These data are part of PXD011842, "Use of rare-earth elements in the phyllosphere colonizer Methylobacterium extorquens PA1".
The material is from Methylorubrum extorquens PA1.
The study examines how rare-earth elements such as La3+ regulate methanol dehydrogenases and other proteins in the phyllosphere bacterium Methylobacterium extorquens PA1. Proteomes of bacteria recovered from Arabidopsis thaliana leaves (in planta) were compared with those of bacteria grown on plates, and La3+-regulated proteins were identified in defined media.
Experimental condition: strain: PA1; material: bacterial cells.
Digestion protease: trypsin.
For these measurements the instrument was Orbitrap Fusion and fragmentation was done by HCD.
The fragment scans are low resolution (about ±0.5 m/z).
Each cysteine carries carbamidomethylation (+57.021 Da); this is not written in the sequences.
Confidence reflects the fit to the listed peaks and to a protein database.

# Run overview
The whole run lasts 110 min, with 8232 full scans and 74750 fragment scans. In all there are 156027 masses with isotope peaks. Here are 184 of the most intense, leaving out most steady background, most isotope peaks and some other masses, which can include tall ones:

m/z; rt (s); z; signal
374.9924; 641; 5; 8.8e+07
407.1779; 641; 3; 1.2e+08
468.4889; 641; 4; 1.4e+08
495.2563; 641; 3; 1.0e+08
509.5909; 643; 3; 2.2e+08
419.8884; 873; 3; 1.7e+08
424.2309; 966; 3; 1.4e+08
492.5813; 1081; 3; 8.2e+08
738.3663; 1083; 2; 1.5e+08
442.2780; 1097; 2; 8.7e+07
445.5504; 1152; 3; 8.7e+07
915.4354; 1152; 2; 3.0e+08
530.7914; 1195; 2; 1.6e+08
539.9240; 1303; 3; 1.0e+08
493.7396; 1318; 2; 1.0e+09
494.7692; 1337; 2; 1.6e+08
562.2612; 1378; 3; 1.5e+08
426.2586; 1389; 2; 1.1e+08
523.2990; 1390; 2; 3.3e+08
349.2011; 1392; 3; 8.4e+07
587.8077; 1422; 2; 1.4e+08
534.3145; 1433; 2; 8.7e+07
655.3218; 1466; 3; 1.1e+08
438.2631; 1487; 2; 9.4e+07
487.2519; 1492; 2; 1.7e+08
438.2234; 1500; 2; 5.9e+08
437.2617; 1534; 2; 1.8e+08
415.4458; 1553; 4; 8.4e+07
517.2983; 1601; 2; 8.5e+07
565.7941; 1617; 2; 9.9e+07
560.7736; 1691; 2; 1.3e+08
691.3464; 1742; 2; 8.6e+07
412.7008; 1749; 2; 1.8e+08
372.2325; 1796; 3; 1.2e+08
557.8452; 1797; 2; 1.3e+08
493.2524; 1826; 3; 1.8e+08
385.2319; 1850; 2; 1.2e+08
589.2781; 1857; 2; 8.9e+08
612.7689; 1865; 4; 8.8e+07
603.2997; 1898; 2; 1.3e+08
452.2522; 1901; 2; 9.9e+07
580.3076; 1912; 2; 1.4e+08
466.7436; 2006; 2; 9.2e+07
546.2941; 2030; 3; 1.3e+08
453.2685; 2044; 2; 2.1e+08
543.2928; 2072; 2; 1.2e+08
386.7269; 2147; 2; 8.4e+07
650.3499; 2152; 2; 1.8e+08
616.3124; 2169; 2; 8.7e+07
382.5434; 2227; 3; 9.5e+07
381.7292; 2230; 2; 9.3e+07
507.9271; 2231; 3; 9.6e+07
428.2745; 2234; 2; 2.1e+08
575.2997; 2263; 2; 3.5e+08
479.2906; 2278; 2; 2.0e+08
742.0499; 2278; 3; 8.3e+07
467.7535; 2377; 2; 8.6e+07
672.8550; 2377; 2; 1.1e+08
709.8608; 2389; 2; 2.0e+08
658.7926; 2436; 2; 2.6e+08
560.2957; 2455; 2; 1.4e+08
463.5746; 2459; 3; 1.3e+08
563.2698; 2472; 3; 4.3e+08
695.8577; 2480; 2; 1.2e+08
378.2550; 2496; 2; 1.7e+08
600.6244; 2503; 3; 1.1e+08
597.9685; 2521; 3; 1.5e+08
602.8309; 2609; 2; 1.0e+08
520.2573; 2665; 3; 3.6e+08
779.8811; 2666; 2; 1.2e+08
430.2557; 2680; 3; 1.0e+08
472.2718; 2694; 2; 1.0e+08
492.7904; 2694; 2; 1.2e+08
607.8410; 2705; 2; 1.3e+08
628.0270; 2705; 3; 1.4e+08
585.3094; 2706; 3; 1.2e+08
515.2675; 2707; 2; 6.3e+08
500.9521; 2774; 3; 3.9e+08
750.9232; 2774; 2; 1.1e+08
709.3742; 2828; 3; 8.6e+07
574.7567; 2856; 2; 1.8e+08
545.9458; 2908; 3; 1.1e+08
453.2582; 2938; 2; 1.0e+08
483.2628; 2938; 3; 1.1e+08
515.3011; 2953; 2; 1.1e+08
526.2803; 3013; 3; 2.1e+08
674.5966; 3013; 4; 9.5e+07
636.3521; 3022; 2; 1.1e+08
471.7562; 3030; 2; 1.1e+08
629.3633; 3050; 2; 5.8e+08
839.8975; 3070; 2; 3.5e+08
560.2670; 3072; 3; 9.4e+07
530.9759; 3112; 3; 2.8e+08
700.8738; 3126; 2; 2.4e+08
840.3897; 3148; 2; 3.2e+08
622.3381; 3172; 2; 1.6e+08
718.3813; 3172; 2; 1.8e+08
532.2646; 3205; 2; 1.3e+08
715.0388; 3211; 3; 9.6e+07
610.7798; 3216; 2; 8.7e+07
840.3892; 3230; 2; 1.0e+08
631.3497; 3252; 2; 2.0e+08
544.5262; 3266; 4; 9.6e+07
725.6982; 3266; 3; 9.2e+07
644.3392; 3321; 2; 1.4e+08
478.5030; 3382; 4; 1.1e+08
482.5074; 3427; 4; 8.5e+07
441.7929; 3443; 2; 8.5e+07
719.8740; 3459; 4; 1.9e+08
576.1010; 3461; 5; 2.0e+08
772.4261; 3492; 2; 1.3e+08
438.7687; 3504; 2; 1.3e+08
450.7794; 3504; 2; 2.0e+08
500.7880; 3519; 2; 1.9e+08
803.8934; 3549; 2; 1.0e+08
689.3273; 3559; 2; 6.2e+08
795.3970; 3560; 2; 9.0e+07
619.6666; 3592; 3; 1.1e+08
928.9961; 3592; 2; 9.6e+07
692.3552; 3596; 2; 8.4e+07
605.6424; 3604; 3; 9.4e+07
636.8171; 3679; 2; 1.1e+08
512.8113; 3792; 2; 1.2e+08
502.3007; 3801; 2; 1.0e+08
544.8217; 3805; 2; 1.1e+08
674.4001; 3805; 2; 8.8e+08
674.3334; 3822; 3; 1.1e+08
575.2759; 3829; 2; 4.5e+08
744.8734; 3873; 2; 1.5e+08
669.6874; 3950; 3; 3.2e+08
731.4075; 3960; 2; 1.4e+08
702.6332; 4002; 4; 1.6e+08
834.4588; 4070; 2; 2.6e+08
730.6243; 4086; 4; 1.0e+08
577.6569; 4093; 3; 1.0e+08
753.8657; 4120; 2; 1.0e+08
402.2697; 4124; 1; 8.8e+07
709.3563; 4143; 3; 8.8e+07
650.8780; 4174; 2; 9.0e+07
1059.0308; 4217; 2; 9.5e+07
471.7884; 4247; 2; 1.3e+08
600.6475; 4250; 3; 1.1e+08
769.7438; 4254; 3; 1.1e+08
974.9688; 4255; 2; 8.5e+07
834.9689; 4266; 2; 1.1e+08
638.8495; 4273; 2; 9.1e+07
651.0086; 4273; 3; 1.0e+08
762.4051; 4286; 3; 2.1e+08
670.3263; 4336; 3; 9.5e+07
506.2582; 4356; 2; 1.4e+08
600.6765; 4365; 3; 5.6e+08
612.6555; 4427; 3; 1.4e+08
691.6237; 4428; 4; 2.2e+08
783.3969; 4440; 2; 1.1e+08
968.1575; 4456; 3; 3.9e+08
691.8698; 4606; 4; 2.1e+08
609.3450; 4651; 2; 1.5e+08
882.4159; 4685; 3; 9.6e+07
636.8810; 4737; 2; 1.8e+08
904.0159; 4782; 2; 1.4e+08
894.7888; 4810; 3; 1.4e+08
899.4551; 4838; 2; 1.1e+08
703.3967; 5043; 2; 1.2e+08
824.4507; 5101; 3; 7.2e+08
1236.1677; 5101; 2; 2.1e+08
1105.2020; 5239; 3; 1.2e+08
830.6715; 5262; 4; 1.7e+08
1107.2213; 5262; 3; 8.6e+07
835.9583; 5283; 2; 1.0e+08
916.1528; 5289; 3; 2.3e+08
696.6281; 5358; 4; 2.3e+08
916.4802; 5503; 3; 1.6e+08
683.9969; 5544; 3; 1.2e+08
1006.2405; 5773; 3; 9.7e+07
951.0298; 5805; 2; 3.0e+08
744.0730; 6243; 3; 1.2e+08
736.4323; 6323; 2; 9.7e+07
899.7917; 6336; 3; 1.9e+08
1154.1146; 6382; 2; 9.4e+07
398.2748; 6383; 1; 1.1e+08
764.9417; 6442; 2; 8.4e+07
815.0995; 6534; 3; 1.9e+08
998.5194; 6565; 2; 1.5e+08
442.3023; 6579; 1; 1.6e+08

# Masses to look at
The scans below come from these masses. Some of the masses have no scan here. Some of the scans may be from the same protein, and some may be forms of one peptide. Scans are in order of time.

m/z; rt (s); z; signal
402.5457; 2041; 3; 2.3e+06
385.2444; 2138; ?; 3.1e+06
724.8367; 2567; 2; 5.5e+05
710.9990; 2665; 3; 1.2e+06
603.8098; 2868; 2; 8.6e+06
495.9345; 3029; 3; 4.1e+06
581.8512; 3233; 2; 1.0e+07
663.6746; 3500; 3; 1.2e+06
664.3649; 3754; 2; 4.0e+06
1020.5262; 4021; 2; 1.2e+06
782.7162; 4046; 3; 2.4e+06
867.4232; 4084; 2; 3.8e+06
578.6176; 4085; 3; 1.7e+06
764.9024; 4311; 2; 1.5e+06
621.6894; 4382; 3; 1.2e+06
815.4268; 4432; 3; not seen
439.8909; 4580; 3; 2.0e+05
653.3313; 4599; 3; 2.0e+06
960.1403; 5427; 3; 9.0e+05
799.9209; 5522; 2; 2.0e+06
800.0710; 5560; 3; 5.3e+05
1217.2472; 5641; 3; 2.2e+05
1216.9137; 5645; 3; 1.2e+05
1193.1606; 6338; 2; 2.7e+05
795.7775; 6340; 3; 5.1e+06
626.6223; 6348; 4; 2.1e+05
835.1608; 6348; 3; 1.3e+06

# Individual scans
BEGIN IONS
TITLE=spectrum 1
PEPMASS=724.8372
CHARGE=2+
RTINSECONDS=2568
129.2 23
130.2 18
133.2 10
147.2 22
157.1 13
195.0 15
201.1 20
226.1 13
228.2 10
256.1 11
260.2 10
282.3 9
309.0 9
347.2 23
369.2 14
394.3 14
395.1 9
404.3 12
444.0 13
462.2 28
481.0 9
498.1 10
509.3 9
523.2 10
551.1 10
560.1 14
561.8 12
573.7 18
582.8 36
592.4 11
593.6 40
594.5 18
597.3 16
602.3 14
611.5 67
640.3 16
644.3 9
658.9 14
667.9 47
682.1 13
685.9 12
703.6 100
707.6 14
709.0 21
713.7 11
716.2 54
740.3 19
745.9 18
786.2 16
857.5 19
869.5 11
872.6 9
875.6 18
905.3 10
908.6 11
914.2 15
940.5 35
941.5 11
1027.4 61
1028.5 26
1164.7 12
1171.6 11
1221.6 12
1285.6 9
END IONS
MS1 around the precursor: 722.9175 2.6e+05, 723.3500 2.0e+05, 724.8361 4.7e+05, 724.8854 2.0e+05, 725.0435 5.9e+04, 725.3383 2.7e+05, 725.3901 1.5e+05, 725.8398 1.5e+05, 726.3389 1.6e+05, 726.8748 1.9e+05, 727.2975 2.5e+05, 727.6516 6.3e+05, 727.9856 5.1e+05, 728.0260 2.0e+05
Likeliest peptide: (carb)-AIGHSAEYDDSLK
Posterior probability: 75%
From: Transaldolase (tal, A0AAX3WE21, Methylorubrum extorquens), if the peptide is right
Fragment annotation:
- 611.5: y11²⁺
- 1027.4: y9
- 716.2: precursor-H2O²⁺
- 667.9: y12²⁺
- 582.8: y10²⁺
- 940.5: y8
- 462.2: y4
- 1028.5: y9 isotope
- 347.2: y3
- 129.2: y1-H2O
- 147.2: y1
- 740.3: y6
- 394.3: a4
- 1221.6: y11
- 941.5: y8 isotope
- 260.2: y2
- 228.2: b2
- 509.3: b5

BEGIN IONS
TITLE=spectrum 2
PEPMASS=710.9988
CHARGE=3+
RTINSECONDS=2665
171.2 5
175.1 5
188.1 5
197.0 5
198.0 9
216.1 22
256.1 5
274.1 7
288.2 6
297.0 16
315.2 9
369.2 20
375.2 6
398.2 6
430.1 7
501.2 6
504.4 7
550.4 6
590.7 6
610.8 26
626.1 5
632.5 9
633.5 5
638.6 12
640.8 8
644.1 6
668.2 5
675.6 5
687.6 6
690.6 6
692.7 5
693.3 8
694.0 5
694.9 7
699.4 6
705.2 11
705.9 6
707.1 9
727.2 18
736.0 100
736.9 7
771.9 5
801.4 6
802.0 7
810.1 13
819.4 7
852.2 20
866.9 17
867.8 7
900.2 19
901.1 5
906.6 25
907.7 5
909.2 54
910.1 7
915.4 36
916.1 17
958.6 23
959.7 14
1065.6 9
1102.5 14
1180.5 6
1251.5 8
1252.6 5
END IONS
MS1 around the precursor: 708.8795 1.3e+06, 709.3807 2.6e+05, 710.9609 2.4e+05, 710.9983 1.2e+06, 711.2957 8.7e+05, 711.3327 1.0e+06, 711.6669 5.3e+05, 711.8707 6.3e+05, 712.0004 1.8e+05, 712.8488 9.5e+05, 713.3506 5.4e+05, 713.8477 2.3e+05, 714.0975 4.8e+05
Likeliest peptide: NTVNTMPPATMDAFRDHGR
Posterior probability: 99%
From: Transaldolase (tal, A0AAX3WE21, Methylorubrum extorquens)
Fragment annotation:
- 736.0: y13²⁺
- 909.2: y16²⁺
- 958.6: y17²⁺
- 216.1: b2
- 369.2: y3
- 852.2: y15²⁺
- 638.6: y11²⁺
- 705.2: precursor-H2O³⁺
- 315.2: b3
- 198.0: b2-H2O
- 801.4: y14²⁺
- 687.6: y12²⁺
- 175.1: y1
- 188.1: a2

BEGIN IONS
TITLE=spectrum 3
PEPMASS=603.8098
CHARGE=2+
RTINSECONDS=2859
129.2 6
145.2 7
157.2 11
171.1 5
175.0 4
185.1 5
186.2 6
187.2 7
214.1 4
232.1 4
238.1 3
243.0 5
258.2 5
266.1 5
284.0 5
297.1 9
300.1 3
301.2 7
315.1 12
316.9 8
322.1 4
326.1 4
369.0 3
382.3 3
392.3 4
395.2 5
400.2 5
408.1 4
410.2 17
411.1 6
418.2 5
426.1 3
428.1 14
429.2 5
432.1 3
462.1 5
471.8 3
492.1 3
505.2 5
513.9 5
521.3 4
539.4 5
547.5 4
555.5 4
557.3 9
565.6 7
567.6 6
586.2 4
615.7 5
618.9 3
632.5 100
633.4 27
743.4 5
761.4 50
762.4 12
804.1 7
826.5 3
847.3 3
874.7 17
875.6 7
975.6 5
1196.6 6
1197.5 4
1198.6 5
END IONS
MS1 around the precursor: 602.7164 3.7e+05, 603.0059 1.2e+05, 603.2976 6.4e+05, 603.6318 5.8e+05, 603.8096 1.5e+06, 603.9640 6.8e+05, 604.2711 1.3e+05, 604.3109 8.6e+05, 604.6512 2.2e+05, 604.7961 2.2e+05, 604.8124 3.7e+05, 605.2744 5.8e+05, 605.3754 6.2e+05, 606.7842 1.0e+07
Likeliest peptide: SGSTLEPNVFR
Posterior probability: 99%
From: Transaldolase (tal, A0AAX3WE21, Methylorubrum extorquens)
Fragment annotation:
- 632.5: y5
- 761.4: y6
- 633.4: y5 isotope
- 874.7: y7
- 315.1: b4-H2O
- 762.4: y6 isotope
- 157.2: y1-H2O
- 557.3: b6-H2O
- 145.2: b2
- 875.6: y7 isotope
- 975.6: y8
- 743.4: y6-H2O
- 322.1: y2
- 232.1: b3
- 214.1: b3-H2O

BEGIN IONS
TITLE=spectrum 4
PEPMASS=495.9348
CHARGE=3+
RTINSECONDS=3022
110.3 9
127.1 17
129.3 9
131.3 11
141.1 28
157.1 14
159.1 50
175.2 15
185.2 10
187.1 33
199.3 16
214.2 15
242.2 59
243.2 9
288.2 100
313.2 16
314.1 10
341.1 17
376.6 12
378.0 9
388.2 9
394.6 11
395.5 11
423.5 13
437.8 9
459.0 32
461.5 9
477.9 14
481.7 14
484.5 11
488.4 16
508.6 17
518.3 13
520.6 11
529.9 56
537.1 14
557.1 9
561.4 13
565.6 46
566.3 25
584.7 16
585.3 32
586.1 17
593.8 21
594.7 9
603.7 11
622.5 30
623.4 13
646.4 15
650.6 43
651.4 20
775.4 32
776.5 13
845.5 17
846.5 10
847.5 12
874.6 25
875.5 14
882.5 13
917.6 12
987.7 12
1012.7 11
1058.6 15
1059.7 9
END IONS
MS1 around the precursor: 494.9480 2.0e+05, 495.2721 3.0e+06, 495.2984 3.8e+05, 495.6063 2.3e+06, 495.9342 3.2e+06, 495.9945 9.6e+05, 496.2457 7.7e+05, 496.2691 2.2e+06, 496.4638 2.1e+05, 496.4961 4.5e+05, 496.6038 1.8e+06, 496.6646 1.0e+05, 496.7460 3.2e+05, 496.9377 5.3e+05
Likeliest peptide: GELQALVEKDDLR
Posterior probability: 99%
From: Transaldolase (tal, A0AAX3WE21, Methylorubrum extorquens)
Fragment annotation:
- 288.2: y2
- 529.9: y9²⁺
- 159.1: a2
- 650.6: y11²⁺
- 187.1: b2
- 775.4: y6
- 874.6: y7
- 593.8: y10²⁺
- 175.2: y1
- 646.4: y5
- 1058.6: y9
- 157.1: y1-H2O
- 875.5: y7 isotope
- 518.3: y4
- 776.5: y6 isotope
- 987.7: y8
- 388.2: y6²⁺
- 1059.7: y9 isotope
- 437.8: y7²⁺

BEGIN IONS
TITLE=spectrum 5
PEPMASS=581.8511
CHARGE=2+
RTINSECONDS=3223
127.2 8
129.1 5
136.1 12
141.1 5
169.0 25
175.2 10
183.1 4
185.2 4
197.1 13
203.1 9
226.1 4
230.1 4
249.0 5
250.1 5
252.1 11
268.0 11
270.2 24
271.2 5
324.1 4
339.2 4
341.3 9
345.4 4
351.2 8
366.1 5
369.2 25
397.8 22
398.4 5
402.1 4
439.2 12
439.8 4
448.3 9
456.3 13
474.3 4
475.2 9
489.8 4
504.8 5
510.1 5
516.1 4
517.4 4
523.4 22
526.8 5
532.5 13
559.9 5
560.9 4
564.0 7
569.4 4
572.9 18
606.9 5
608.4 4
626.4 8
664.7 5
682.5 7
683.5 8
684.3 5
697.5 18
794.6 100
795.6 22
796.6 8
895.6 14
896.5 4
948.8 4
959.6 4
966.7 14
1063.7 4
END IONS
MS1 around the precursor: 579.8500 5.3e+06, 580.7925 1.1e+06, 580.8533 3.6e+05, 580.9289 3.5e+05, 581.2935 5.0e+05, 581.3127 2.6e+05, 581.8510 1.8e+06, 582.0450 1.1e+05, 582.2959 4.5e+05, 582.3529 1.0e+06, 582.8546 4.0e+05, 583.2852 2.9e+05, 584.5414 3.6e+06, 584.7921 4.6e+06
Likeliest peptide: VPATPAGLPAIR
Posterior probability: 99%
From: Transaldolase (tal, A0AAX3WE21, Methylorubrum extorquens)
Fragment annotation:
- 794.6: y8
- 169.0: a2
- 369.2: b4
- 270.2: y2-H2O
- 523.4: y11-H2O²⁺
- 397.8: y8²⁺
- 795.6: y8 isotope
- 697.5: y7
- 572.9: precursor-H2O²⁺
- 895.6: y9
- 966.7: y10
- 197.1: b2
- 456.3: y4
- 532.5: y11²⁺
- 439.2: y4-NH3 or y9-H2O²⁺
- 268.0: b3
- 175.2: y1
- 341.3: a4 or y3-H2O
- 448.3: b5-H2O
- 626.4: y6
- 351.2: b4-H2O
- 569.4: y5
- 1063.7: y11
- 896.5: y9 isotope
- 608.4: y6-H2O

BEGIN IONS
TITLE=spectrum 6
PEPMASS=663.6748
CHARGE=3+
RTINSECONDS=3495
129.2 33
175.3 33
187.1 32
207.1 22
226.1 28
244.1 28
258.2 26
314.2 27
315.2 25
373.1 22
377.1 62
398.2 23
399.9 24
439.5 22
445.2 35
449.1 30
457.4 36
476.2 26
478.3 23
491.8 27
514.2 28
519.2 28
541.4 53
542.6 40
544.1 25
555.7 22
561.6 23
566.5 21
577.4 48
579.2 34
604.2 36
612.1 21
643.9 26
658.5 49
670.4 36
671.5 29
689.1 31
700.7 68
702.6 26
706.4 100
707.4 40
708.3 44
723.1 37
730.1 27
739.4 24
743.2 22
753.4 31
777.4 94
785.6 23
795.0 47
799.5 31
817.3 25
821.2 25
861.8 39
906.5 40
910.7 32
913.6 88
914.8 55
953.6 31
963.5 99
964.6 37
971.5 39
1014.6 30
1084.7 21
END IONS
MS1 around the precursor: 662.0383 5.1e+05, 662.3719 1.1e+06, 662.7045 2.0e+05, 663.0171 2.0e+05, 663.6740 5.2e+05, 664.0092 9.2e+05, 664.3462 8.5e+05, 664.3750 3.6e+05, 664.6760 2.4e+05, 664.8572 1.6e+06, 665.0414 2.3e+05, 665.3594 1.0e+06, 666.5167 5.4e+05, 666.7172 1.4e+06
Likeliest peptide: VRATLEENIGEAETVMAR
Posterior probability: 99%
From: Transaldolase (tal, A0AAX3WE21, Methylorubrum extorquens)
Fragment annotation:
- 706.4: y6
- 963.5: y9
- 777.4: y7
- 913.6: b8
- 914.8: b8 isotope
- 541.4: b5
- 577.4: y5
- 707.4: y6 isotope
- 906.5: y8
- 964.6: y9 isotope
- 670.4: b6
- 457.4: b8²⁺
- 175.3: y1
- 799.5: b7
- 514.2: b9²⁺

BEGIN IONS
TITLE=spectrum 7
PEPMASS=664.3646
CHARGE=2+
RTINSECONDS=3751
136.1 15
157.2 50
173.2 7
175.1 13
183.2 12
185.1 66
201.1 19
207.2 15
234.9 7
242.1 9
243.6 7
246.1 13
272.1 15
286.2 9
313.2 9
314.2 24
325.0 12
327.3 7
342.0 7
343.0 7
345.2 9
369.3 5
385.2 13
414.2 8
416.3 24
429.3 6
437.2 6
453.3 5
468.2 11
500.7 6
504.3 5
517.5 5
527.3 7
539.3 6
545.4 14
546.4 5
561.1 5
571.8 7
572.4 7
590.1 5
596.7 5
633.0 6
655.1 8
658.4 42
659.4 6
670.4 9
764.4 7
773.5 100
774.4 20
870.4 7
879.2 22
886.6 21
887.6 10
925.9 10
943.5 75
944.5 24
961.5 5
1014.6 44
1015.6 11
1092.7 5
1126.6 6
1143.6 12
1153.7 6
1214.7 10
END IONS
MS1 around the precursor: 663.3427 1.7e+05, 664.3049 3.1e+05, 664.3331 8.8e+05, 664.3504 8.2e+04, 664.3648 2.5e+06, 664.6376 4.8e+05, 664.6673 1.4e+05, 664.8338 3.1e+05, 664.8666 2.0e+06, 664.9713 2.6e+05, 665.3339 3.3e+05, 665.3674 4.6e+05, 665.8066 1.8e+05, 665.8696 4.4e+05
Likeliest peptide: LAEAGIDIEAVAR
Posterior probability: 99%
From: Transaldolase (tal, A0AAX3WE21, Methylorubrum extorquens)
Fragment annotation:
- 773.5: y7
- 943.5: y9
- 185.1: b2
- 157.2: a2
- 1014.6: y10
- 658.4: y6
- 314.2: b3
- 416.3: y4
- 944.5: y9 isotope
- 886.6: y8
- 774.4: y7 isotope
- 545.4: y5
- 175.1: y1
- 246.1: y2
- 385.2: b4
- 1143.6: y11
- 1015.6: y10 isotope
- 1214.7: y12
- 887.6: y8 isotope
- 670.4: b7
- 345.2: y3
- 286.2: a3
- 414.2: a5
- 327.3: y3-H2O
- 572.4: y11²⁺
- 1153.7: b12
- 659.4: y6 isotope
- 1126.6: y11-NH3
- 546.4: y5 isotope

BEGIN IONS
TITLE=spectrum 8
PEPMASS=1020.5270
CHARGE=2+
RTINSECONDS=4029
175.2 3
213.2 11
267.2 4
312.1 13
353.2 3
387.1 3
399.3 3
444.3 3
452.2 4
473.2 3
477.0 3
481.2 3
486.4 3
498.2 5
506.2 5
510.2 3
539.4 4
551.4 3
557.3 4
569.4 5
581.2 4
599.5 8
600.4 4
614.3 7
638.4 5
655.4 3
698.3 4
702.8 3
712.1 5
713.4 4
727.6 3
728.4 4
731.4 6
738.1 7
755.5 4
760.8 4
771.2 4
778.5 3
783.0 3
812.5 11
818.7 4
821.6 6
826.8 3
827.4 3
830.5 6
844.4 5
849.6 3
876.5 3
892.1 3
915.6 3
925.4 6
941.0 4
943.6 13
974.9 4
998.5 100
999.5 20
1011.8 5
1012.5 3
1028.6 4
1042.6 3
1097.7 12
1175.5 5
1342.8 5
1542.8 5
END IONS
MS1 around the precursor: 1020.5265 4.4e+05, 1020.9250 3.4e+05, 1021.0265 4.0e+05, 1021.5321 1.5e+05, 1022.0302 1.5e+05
Likeliest peptide: VLVVSAEGGMVPGPSAEDVAR
Posterior probability: 99%
From: Universal stress protein (BK022_10360, A0A1S1P5Z4, Methylorubrum extorquens)
Fragment annotation:
- 998.5: y10
- 999.5: y10 isotope
- 312.1: b3
- 943.6: b10
- 1097.7: y11
- 812.5: b9
- 213.2: b2
- 925.4: b10-H2O
- 1342.8: y14
- 844.4: y8
- 1542.8: y16
- 569.4: b6
- 498.2: b5
- 698.3: b7
- 755.5: b8
- 175.2: y1
- 1042.6: b11
- 915.6: a10
- 827.4: y8-NH3
- 551.4: b6-H2O

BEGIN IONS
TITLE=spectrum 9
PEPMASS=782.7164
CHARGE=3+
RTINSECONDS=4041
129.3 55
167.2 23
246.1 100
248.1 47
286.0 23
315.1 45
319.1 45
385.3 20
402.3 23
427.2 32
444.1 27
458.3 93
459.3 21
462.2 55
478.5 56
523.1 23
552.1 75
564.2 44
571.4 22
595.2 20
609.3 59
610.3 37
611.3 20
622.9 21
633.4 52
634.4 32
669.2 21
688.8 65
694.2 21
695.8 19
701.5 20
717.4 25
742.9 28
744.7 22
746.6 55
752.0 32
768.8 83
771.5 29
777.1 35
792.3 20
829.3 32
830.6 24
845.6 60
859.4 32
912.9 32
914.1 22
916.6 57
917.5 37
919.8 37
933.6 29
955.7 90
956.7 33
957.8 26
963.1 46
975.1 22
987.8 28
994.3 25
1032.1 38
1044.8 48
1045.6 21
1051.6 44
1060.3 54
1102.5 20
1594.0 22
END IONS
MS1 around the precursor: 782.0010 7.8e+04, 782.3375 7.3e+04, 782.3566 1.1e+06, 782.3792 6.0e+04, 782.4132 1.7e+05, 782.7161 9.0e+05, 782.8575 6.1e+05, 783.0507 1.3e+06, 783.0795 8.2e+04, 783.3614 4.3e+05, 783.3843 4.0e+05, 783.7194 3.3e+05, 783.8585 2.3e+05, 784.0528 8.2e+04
Likeliest peptide: no confident match

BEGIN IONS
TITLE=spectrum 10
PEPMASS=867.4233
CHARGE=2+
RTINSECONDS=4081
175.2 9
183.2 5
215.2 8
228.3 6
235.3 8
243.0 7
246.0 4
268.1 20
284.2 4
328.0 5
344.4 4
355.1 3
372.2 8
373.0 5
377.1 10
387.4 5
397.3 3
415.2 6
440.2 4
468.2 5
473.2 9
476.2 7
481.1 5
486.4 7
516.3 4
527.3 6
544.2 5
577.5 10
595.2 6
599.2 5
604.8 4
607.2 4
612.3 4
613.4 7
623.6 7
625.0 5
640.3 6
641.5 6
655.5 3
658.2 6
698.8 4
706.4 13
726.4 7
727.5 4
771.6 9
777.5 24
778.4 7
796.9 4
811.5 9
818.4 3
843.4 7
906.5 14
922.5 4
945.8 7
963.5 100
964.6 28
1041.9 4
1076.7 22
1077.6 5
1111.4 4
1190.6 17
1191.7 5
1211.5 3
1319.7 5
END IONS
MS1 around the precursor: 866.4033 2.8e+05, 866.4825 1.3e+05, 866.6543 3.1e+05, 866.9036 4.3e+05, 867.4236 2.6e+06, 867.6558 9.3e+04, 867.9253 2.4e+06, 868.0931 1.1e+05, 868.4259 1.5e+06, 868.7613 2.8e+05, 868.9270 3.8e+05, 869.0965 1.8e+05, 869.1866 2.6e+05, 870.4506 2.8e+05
Against scan 6, the neutral mass is about 255.17 Da lighter. Shared peaks include scan 6's y1, y5, y6, y7, y8 and y9. Moved by the same mass: scan 6's b6 to 415.2 (b4 here), b7 to 544.2 (b5 here).
Likeliest peptide: ATLEENIGEAETVMAR
Posterior probability: 99%
From: Transaldolase (tal, A0AAX3WE21, Methylorubrum extorquens)
Fragment annotation:
- 963.5: y9
- 964.6: y9 isotope
- 777.5: y7
- 1076.7: y10
- 268.1: b3-H2O
- 1190.6: y11
- 906.5: y8
- 706.4: y6
- 577.5: y5
- 377.1: y3
- 175.2: y1
- 473.2: y9-H2O²⁺
- 771.6: b7
- 811.5: b8-NH3
- 778.4: y7 isotope
- 476.2: y4
- 415.2: b4
- 228.3: y2-H2O
- 640.3: b6-H2O
- 1077.6: y10 isotope
- 387.4: a4
- 544.2: b5
- 1319.7: y12
- 1191.7: y11 isotope
- 516.3: a5
- 397.3: b4-H2O

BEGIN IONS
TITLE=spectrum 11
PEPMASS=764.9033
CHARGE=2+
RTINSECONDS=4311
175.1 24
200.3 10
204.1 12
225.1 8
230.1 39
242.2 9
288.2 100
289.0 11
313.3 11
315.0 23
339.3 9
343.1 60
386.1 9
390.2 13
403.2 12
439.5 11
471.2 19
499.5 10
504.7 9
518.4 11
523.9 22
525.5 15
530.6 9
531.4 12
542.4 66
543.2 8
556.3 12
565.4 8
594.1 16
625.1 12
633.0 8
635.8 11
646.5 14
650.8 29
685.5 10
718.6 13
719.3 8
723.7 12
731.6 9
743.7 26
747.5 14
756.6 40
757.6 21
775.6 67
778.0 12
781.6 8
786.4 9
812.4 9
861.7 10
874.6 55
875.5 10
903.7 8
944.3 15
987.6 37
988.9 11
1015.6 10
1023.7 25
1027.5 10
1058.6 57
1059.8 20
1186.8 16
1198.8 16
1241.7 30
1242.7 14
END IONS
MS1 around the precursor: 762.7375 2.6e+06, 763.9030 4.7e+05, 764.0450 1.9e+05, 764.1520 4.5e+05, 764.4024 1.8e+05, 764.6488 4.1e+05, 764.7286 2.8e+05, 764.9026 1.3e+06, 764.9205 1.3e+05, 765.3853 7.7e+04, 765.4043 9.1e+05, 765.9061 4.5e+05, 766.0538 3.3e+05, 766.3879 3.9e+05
Against scan 4, this peptide measures about 43.01 Da heavier. The peaks in common include scan 4's y2, y4, y5, y6, y7, y8, y9 and y10²⁺. Shifted by that mass: scan 4's b2 to 230.1.
Likeliest peptide: (carb)-GELQALVEKDDLR
Posterior probability: 85%
From: Transaldolase (tal, A0AAX3WE21, Methylorubrum extorquens)
Fragment annotation:
- 288.2: y2
- 775.6: y6
- 542.4: b5
- 343.1: b3
- 1058.6: y9
- 874.6: y7
- 230.1: b2
- 987.6: y8
- 1241.7: b11
- 175.1: y1
- 1059.8: y9 isotope
- 471.2: b4
- 594.1: y10²⁺
- 1186.8: y10
- 646.5: y5
- 1242.7: b11 isotope
- 403.2: y3
- 518.4: y4
- 875.5: y7 isotope
- 543.2: b5 isotope

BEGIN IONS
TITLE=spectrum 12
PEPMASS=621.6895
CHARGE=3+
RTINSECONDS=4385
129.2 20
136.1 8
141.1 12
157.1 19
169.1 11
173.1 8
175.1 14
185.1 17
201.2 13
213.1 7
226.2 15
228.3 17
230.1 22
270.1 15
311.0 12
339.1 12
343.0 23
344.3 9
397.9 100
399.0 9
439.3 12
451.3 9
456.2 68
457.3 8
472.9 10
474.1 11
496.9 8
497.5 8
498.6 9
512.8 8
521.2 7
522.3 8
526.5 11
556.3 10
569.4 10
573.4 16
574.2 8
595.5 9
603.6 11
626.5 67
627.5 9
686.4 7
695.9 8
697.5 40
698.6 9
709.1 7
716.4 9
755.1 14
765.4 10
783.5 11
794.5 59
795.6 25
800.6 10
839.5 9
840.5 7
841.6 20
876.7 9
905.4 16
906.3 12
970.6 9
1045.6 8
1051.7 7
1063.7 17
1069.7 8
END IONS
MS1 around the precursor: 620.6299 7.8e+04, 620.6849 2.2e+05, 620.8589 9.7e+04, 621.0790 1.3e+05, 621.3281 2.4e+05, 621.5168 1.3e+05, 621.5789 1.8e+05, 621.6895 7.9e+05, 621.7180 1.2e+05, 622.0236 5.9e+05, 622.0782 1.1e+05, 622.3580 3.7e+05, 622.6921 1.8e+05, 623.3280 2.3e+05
Against scan 5, this peptide measures about 700.36 Da heavier. Recurring here: that scan's y1, y4, y5, y6, y7, y8, y8²⁺ and y11. Moved by the same mass: that scan's b4 to 1069.7 (b10 here).
Likeliest peptide: DNLMVKVPATPAGLPAIR
Posterior probability: 99%
From: Transaldolase (tal, A0AAX3WE21, Methylorubrum extorquens)
Fragment annotation:
- 397.9: y8²⁺
- 456.2: y4
- 626.5: y6
- 794.5: y8
- 697.5: y7
- 795.6: y8 isotope
- 343.0: b3
- 230.1: b2
- 157.1: y1-H2O
- 1063.7: y11
- 270.1: y2-H2O
- 175.1: y1
- 439.3: y4-NH3 or y9-H2O²⁺
- 474.1: b4
- 526.5: b10-H2O²⁺
- 569.4: y5
- 556.3: b5-NH3
- 800.6: b7
- 627.5: y6 isotope
- 698.6: y7 isotope
- 457.3: y4 isotope
- 1045.6: y11-H2O
- 1069.7: b10
- 686.4: y14-H2O²⁺
- 1051.7: b10-H2O
- 213.1: b2-NH3

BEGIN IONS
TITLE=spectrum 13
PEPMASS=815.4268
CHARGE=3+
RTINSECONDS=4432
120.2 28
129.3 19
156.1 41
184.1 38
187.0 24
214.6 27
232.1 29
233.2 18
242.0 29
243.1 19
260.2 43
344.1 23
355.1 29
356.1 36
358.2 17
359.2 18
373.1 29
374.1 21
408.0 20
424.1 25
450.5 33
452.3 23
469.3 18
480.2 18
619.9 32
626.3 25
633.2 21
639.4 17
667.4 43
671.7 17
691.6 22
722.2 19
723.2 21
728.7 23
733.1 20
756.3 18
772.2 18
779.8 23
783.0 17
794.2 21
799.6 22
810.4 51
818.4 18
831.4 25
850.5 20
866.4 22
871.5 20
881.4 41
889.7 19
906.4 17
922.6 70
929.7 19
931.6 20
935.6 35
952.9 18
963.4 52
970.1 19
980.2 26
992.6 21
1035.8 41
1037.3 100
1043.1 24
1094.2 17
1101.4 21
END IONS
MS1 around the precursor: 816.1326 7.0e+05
Likeliest peptide: QMIFGGPTSHILSHATVPVLMAH
Posterior probability: 90%
From: Universal stress protein (BK022_10360, A0A1S1P5Z4, Methylorubrum extorquens)
Fragment annotation:
- 963.4: y19²⁺
- 667.4: y6
- 260.2: b2
- 156.1: y1
- 356.1: b3-NH3
- 232.1: a2
- 355.1: b3-H2O
- 373.1: b3
- 120.2: imm(F)
- 691.6: y20³⁺
- 889.7: b17²⁺
- 906.4: y17²⁺
- 358.2: y3

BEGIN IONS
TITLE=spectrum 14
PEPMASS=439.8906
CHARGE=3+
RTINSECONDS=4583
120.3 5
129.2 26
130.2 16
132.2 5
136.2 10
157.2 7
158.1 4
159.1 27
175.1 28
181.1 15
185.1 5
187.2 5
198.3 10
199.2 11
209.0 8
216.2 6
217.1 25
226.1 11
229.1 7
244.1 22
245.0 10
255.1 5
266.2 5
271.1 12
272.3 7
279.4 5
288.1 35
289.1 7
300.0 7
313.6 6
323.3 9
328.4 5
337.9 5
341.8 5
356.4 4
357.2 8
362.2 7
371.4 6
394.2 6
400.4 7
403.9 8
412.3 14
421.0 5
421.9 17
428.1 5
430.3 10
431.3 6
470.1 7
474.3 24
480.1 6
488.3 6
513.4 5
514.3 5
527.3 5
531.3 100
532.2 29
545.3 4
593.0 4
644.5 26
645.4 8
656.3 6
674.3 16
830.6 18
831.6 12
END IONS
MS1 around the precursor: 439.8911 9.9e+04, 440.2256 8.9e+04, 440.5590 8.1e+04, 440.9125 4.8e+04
Likeliest peptide: DEDKWLGWLR
Posterior probability: 99%
From: Transaldolase (tal, A0AAX3WE21, Methylorubrum extorquens)
Fragment annotation:
- 531.3: y4
- 288.1: y2
- 532.2: y4 isotope
- 175.1: y1
- 159.1: imm(W)
- 644.5: y5
- 217.1: a2
- 474.3: y3
- 830.6: y6
- 674.3: b5
- 831.6: y6 isotope
- 271.1: y2-NH3
- 645.4: y5 isotope
- 157.2: y1-H2O
- 394.2: b6²⁺
- 488.3: b4
- 514.3: y4-NH3

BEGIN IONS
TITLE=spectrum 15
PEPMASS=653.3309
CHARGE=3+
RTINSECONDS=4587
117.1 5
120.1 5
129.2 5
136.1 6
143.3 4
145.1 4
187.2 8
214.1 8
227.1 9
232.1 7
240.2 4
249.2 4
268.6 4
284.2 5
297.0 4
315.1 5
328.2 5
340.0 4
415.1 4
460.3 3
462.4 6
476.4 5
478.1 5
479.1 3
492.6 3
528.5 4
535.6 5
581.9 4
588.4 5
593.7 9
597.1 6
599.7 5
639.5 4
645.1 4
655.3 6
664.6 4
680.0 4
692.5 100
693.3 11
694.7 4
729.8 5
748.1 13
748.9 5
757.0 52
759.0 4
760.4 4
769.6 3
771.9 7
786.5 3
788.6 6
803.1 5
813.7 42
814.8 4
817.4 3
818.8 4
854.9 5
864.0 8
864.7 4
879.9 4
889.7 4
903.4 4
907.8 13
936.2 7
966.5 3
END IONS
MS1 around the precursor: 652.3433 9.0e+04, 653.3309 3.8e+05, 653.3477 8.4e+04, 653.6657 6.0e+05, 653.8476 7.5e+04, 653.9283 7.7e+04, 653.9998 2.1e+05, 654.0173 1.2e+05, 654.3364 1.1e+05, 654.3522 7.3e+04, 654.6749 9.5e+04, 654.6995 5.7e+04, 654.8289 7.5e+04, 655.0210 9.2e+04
Likeliest peptide: SGSTLEPNVFRDYFLGR
Posterior probability: 99%
From: Transaldolase (tal, A0AAX3WE21, Methylorubrum extorquens)
Fragment annotation:
- 692.5: y11²⁺
- 757.0: y12²⁺
- 813.7: y13²⁺
- 907.8: y15²⁺
- 748.1: y12-H2O²⁺
- 136.1: imm(Y)
- 655.3: y5
- 315.1: b4-H2O
- 120.1: imm(F)
- 145.1: b2
- 786.5: b8

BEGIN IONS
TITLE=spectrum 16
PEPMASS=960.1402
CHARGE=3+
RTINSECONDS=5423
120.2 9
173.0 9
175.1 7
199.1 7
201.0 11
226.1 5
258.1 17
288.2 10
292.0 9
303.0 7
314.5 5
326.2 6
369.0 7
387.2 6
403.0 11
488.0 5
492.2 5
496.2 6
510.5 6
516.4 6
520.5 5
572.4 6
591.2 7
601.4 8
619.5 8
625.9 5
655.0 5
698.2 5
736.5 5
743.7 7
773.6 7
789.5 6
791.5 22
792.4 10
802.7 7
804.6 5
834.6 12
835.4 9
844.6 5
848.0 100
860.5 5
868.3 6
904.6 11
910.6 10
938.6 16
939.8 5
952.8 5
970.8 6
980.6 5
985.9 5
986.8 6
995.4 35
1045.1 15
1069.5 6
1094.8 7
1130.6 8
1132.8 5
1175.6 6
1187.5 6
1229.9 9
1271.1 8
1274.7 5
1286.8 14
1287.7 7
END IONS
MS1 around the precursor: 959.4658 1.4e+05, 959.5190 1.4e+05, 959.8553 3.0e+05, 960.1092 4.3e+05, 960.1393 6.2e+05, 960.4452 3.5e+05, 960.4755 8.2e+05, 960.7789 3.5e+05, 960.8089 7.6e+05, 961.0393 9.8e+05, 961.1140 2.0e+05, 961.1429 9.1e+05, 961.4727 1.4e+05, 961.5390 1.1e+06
Likeliest peptide: AEGFTDAVVLGMGGSSLGPEVISATYGHR
Posterior probability: 99%
From: Transaldolase (tal, A0AAX3WE21, Methylorubrum extorquens)
Fragment annotation:
- 995.4: y20²⁺
- 791.5: y7 or b8
- 258.1: b3
- 938.6: y19²⁺ or b20²⁺
- 1286.8: y12
- 904.6: y8
- 173.0: a2
- 1229.9: y11
- 120.2: imm(F)
- 175.1: y1
- 844.6: y17²⁺

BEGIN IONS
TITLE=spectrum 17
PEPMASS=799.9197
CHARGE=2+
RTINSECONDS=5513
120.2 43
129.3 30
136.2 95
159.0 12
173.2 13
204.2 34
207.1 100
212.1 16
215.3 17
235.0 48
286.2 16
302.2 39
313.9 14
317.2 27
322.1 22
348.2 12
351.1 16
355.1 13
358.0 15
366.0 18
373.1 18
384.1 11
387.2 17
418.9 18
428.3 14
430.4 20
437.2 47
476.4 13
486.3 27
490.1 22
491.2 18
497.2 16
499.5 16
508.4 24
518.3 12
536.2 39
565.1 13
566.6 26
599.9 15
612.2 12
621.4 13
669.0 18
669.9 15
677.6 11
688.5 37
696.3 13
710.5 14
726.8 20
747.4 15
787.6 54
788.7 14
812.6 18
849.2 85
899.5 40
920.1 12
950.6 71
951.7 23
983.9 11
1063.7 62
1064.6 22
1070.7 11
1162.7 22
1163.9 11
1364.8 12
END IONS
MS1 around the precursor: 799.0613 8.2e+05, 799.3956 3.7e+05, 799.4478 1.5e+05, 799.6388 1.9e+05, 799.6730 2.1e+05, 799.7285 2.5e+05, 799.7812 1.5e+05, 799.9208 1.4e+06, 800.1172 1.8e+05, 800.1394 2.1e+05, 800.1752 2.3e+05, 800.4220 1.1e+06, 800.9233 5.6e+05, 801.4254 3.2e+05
Likeliest peptide: AYSDVLYVEELIGK
Posterior probability: 99%
From: Transaldolase (tal, A0AAX3WE21, Methylorubrum extorquens)
Fragment annotation:
- 207.1: a2
- 136.2: imm(Y)
- 950.6: y8
- 1063.7: y9
- 787.6: y7
- 235.0: b2
- 437.2: b4
- 536.2: b5
- 688.5: y6
- 204.2: y2
- 129.3: y1-H2O
- 317.2: y3
- 508.4: a5
- 951.7: y8 isotope
- 1064.6: y9 isotope
- 322.1: b3
- 1162.7: y10
- 430.4: y4
- 812.6: b7
- 788.7: y7 isotope
- 621.4: a6
- 518.3: b5-H2O
- 1364.8: y12
- 1163.9: y10 isotope

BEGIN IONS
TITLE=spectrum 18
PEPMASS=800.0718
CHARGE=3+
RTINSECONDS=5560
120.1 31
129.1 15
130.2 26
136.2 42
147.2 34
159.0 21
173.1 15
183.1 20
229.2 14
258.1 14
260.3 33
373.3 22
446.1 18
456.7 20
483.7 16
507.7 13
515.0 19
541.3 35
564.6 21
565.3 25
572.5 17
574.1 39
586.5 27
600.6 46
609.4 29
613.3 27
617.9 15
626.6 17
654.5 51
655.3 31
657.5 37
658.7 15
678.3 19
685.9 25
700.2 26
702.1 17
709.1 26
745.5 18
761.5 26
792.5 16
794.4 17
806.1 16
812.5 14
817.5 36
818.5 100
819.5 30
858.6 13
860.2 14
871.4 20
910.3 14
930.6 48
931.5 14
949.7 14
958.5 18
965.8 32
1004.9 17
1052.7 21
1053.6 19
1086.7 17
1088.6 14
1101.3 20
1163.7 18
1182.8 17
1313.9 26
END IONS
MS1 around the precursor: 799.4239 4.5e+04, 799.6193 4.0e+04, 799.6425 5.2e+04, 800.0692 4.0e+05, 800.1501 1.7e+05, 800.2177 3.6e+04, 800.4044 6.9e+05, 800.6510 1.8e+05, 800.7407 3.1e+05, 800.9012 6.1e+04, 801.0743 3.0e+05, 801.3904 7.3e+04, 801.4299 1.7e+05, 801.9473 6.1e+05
Likeliest peptide: RTPGELYLDTAESFGCDLLIK
Posterior probability: 99%
From: Universal stress protein (BK022_10360, A0A1S1P5Z4, Methylorubrum extorquens)
Fragment annotation:
- 818.5: y7
- 654.5: b6
- 930.6: b8
- 600.6: b11-H2O²⁺
- 136.2: imm(Y)
- 574.1: b10²⁺
- 817.5: b7
- 541.3: b5
- 147.2: y1
- 260.3: y2
- 965.8: y8
- 120.1: imm(F)
- 609.4: b11²⁺
- 761.5: y6
- 373.3: y3
- 1052.7: y9
- 794.4: precursor-H2O³⁺
- 129.1: a1 or y1-H2O
- 931.5: b8 isotope
- 258.1: b2

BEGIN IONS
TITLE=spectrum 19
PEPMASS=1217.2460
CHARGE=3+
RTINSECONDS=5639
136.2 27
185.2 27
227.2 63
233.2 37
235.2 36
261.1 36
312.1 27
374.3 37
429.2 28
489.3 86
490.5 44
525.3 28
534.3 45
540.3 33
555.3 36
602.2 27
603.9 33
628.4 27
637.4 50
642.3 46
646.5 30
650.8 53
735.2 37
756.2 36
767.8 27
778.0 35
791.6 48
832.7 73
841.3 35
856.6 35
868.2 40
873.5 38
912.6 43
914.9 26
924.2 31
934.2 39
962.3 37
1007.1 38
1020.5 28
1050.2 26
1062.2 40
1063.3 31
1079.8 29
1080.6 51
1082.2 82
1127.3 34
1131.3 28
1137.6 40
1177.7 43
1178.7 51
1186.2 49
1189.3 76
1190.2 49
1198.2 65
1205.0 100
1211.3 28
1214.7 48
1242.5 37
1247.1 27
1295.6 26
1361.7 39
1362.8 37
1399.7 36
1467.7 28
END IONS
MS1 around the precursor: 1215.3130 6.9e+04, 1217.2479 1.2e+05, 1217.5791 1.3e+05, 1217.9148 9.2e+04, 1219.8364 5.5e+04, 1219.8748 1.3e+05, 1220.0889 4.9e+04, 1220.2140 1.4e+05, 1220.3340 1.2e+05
Likeliest peptide: RVYDTSDGADGYVSLEVSPYLALDTEETLNEAR selected as M+1
Posterior probability: 90%
From: Transaldolase (tal, A0AAX3WE21, Methylorubrum extorquens)
Fragment annotation:
- 489.3: y4
- 1082.2: y19²⁺
- 832.7: y7
- 650.8: b12²⁺
- 1080.6: b10
- 534.3: b4
- 1177.7: y10
- 868.2: y15²⁺
- 1137.6: b11
- 1361.7: y12
- 1362.8: y12 isotope
- 1399.7: b13
- 1211.3: precursor-H2O³⁺
- 136.2: imm(Y)
- 602.2: y5
- 914.9: b17²⁺

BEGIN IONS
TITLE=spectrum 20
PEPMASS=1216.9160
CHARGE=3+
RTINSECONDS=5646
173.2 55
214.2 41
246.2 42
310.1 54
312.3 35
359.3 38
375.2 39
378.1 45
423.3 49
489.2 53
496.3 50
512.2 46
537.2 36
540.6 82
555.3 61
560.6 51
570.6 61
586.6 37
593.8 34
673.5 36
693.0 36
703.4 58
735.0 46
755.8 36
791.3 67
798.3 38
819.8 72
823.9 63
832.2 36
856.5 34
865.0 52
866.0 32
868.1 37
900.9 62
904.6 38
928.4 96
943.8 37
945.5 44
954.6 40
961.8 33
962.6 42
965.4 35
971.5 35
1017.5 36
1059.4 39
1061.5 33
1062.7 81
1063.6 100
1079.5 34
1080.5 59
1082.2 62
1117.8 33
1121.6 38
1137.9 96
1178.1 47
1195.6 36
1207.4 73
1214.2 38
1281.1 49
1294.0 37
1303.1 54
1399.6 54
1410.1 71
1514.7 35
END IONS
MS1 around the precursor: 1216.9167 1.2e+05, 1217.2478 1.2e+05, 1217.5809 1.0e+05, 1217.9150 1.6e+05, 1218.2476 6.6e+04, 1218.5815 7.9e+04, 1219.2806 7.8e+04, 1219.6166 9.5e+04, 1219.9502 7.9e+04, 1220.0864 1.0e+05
Likeliest peptide: RVYDTSDGADGYVSLEVSPYLALDTEETLNEAR
Posterior probability: 90%
From: Transaldolase (tal, A0AAX3WE21, Methylorubrum extorquens)
Fragment annotation:
- 1062.7: y9
- 1082.2: y19²⁺
- 1080.5: b10
- 703.4: y6
- 1399.6: b13
- 489.2: y4
- 865.0: b16²⁺
- 246.2: y2
- 375.2: y3
- 965.4: b9

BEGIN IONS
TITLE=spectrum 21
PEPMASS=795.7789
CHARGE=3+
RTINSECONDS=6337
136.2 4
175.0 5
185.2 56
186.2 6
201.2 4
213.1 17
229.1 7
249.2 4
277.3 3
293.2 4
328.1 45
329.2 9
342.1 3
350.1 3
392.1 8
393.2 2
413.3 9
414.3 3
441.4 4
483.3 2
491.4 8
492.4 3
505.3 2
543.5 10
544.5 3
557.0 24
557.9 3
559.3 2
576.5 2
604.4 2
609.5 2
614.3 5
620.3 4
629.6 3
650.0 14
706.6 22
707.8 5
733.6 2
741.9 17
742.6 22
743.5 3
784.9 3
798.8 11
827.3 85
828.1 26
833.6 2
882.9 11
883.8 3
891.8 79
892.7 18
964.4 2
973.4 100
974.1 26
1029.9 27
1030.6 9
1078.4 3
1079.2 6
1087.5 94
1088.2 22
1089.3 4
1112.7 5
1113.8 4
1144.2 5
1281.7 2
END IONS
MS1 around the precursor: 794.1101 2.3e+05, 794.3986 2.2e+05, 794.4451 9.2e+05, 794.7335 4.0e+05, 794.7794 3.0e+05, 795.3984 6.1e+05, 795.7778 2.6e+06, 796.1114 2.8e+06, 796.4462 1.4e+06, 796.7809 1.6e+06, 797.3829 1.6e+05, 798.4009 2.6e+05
Likeliest peptide: VIDLYEGLAIADIQAAADVLRR
Posterior probability: 99%
From: Transaldolase (tal, A0AAX3WE21, Methylorubrum extorquens)
Fragment annotation:
- 973.4: y18²⁺
- 1087.5: b10 or y20²⁺
- 827.3: y16²⁺
- 891.8: y17²⁺
- 185.2: a2
- 328.1: b3
- 1029.9: y19²⁺
- 557.0: y10²⁺
- 706.6: y13²⁺
- 213.1: b2
- 741.9: y14²⁺
- 650.0: y12²⁺
- 882.9: y17-NH3²⁺ or y17-H2O²⁺
- 798.8: y15²⁺
- 543.5: y4
- 413.3: a4
- 1112.7: y10
- 175.0: y1
- 614.3: y11²⁺
- 1113.8: y10 isotope
- 136.2: imm(Y)
- 441.4: b4
- 544.5: y4 isotope
- 604.4: b5

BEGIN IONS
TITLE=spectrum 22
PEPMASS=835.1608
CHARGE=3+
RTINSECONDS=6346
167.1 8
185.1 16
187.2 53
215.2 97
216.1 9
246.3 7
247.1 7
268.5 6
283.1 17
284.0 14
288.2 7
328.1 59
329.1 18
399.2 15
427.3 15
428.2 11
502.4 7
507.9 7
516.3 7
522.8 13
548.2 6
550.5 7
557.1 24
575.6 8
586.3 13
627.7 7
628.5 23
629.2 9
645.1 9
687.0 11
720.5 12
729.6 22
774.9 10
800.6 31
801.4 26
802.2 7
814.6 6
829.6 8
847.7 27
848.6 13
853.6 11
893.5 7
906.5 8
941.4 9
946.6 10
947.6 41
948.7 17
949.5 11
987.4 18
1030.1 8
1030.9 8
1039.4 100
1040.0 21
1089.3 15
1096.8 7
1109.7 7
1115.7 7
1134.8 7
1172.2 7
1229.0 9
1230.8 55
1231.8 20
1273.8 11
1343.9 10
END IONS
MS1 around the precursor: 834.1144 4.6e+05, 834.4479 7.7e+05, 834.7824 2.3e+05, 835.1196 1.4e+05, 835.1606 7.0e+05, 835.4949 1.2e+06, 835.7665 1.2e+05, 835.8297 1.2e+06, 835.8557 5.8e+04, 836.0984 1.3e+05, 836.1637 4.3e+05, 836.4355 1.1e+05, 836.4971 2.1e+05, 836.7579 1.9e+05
Likeliest peptide: TLLVPVTLHDALPSVFATAVLVAR
Posterior probability: 99%
From: Universal stress protein (BK022_10360, A0A1S1P5Z4, Methylorubrum extorquens)
Fragment annotation:
- 1039.4: y20²⁺
- 215.2: b2
- 328.1: b3
- 1230.8: y12
- 187.2: a2
- 947.6: y9
- 800.6: y8
- 628.5: y6
- 729.6: b14²⁺ or y7
- 1231.8: y12 isotope
- 948.7: y9 isotope
- 427.3: b4
- 1273.8: b12
- 1343.9: y13
- 941.4: y18²⁺
- 1030.1: y20-H2O²⁺
- 1115.7: y11-H2O
- 627.7: y18³⁺
- 246.3: y2

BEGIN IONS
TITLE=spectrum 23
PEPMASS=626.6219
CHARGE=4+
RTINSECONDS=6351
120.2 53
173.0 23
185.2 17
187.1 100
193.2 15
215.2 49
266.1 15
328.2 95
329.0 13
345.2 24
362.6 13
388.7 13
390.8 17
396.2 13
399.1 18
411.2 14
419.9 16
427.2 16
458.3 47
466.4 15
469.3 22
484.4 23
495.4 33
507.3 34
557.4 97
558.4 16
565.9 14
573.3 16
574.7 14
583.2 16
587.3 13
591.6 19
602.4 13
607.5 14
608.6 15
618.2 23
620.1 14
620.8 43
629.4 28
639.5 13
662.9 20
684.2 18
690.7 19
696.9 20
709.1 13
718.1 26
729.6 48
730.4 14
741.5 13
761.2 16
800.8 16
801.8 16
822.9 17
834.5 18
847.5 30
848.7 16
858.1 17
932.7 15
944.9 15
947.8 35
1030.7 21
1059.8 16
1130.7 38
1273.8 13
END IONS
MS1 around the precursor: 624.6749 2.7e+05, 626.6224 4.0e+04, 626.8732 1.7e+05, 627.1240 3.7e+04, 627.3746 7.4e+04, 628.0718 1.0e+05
Same neutral mass as scan 22, in a different charge state and at about the same time. Recurring here: scan 22's b2, b3, b4 and b12.
Likeliest peptide: TLLVPVTLHDALPSVFATAVLVAR
Posterior probability: 90%
From: Universal stress protein (BK022_10360, A0A1S1P5Z4, Methylorubrum extorquens)
Fragment annotation:
- 187.1: a2
- 557.4: y5
- 328.2: b3
- 120.2: imm(F)
- 215.2: b2
- 729.6: b14²⁺
- 458.3: y4
- 345.2: y3
- 801.8: y23³⁺
- 427.2: b4
- 558.4: y5 isotope
- 1273.8: b12

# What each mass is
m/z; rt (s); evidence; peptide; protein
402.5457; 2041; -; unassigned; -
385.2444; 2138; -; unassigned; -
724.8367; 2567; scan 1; (carb)-AIGHSAEYDDSLK (uncertain); tal, if the peptide is right
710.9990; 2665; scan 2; NTVNTMPPATMDAFRDHGR; tal
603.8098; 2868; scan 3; SGSTLEPNVFR; tal
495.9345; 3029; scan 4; GELQALVEKDDLR; tal
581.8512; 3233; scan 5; VPATPAGLPAIR; tal
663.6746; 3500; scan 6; VRATLEENIGEAETVMAR; tal
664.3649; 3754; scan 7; LAEAGIDIEAVAR; tal
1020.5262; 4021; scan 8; VLVVSAEGGMVPGPSAEDVAR; Universal stress protein (A0A1S1P5Z4)
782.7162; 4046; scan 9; unassigned; -
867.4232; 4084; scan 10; ATLEENIGEAETVMAR; tal
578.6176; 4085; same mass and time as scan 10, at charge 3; ATLEENIGEAETVMAR; tal
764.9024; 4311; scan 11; (carb)-GELQALVEKDDLR; tal
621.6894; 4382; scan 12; DNLMVKVPATPAGLPAIR; tal
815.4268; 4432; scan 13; QMIFGGPTSHILSHATVPVLMAH; Universal stress protein (A0A1S1P5Z4)
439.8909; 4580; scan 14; DEDKWLGWLR; tal
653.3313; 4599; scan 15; SGSTLEPNVFRDYFLGR; tal
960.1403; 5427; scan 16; AEGFTDAVVLGMGGSSLGPEVISATYGHR; tal
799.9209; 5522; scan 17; AYSDVLYVEELIGK; tal
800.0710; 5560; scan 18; RTPGELYLDTAESFGCDLLIK; Universal stress protein (A0A1S1P5Z4)
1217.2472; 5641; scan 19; RVYDTSDGADGYVSLEVSPYLALDTEETLNEAR selected as M+1; tal
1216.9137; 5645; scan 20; RVYDTSDGADGYVSLEVSPYLALDTEETLNEAR; tal
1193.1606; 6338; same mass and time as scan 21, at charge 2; VIDLYEGLAIADIQAAADVLRR; tal
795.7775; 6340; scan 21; VIDLYEGLAIADIQAAADVLRR; tal
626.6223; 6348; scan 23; TLLVPVTLHDALPSVFATAVLVAR; Universal stress protein (A0A1S1P5Z4)
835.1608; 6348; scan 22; TLLVPVTLHDALPSVFATAVLVAR; Universal stress protein (A0A1S1P5Z4)

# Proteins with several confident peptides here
- Scans 2, 3, 4, 5, 6, 7, 10, 11, 12, 14, 15, 16, 17, 19, 20 and 21: 14 peptides of Transaldolase (tal, A0AAX3WE21, Methylorubrum extorquens). These scans cover residues 28-40, 74-127, 136-153, 274-337, 413-422, 443-471 and 508-524 of its 941 residues. Scan 1 may belong here too.
- Scans 8, 13, 18, 22 and 23: 4 peptides of Universal stress protein (BK022_10360, A0A1S1P5Z4, Methylorubrum extorquens). These scans cover residues 3-26, 196-216, 235-255 and 265-287 of its 287 residues.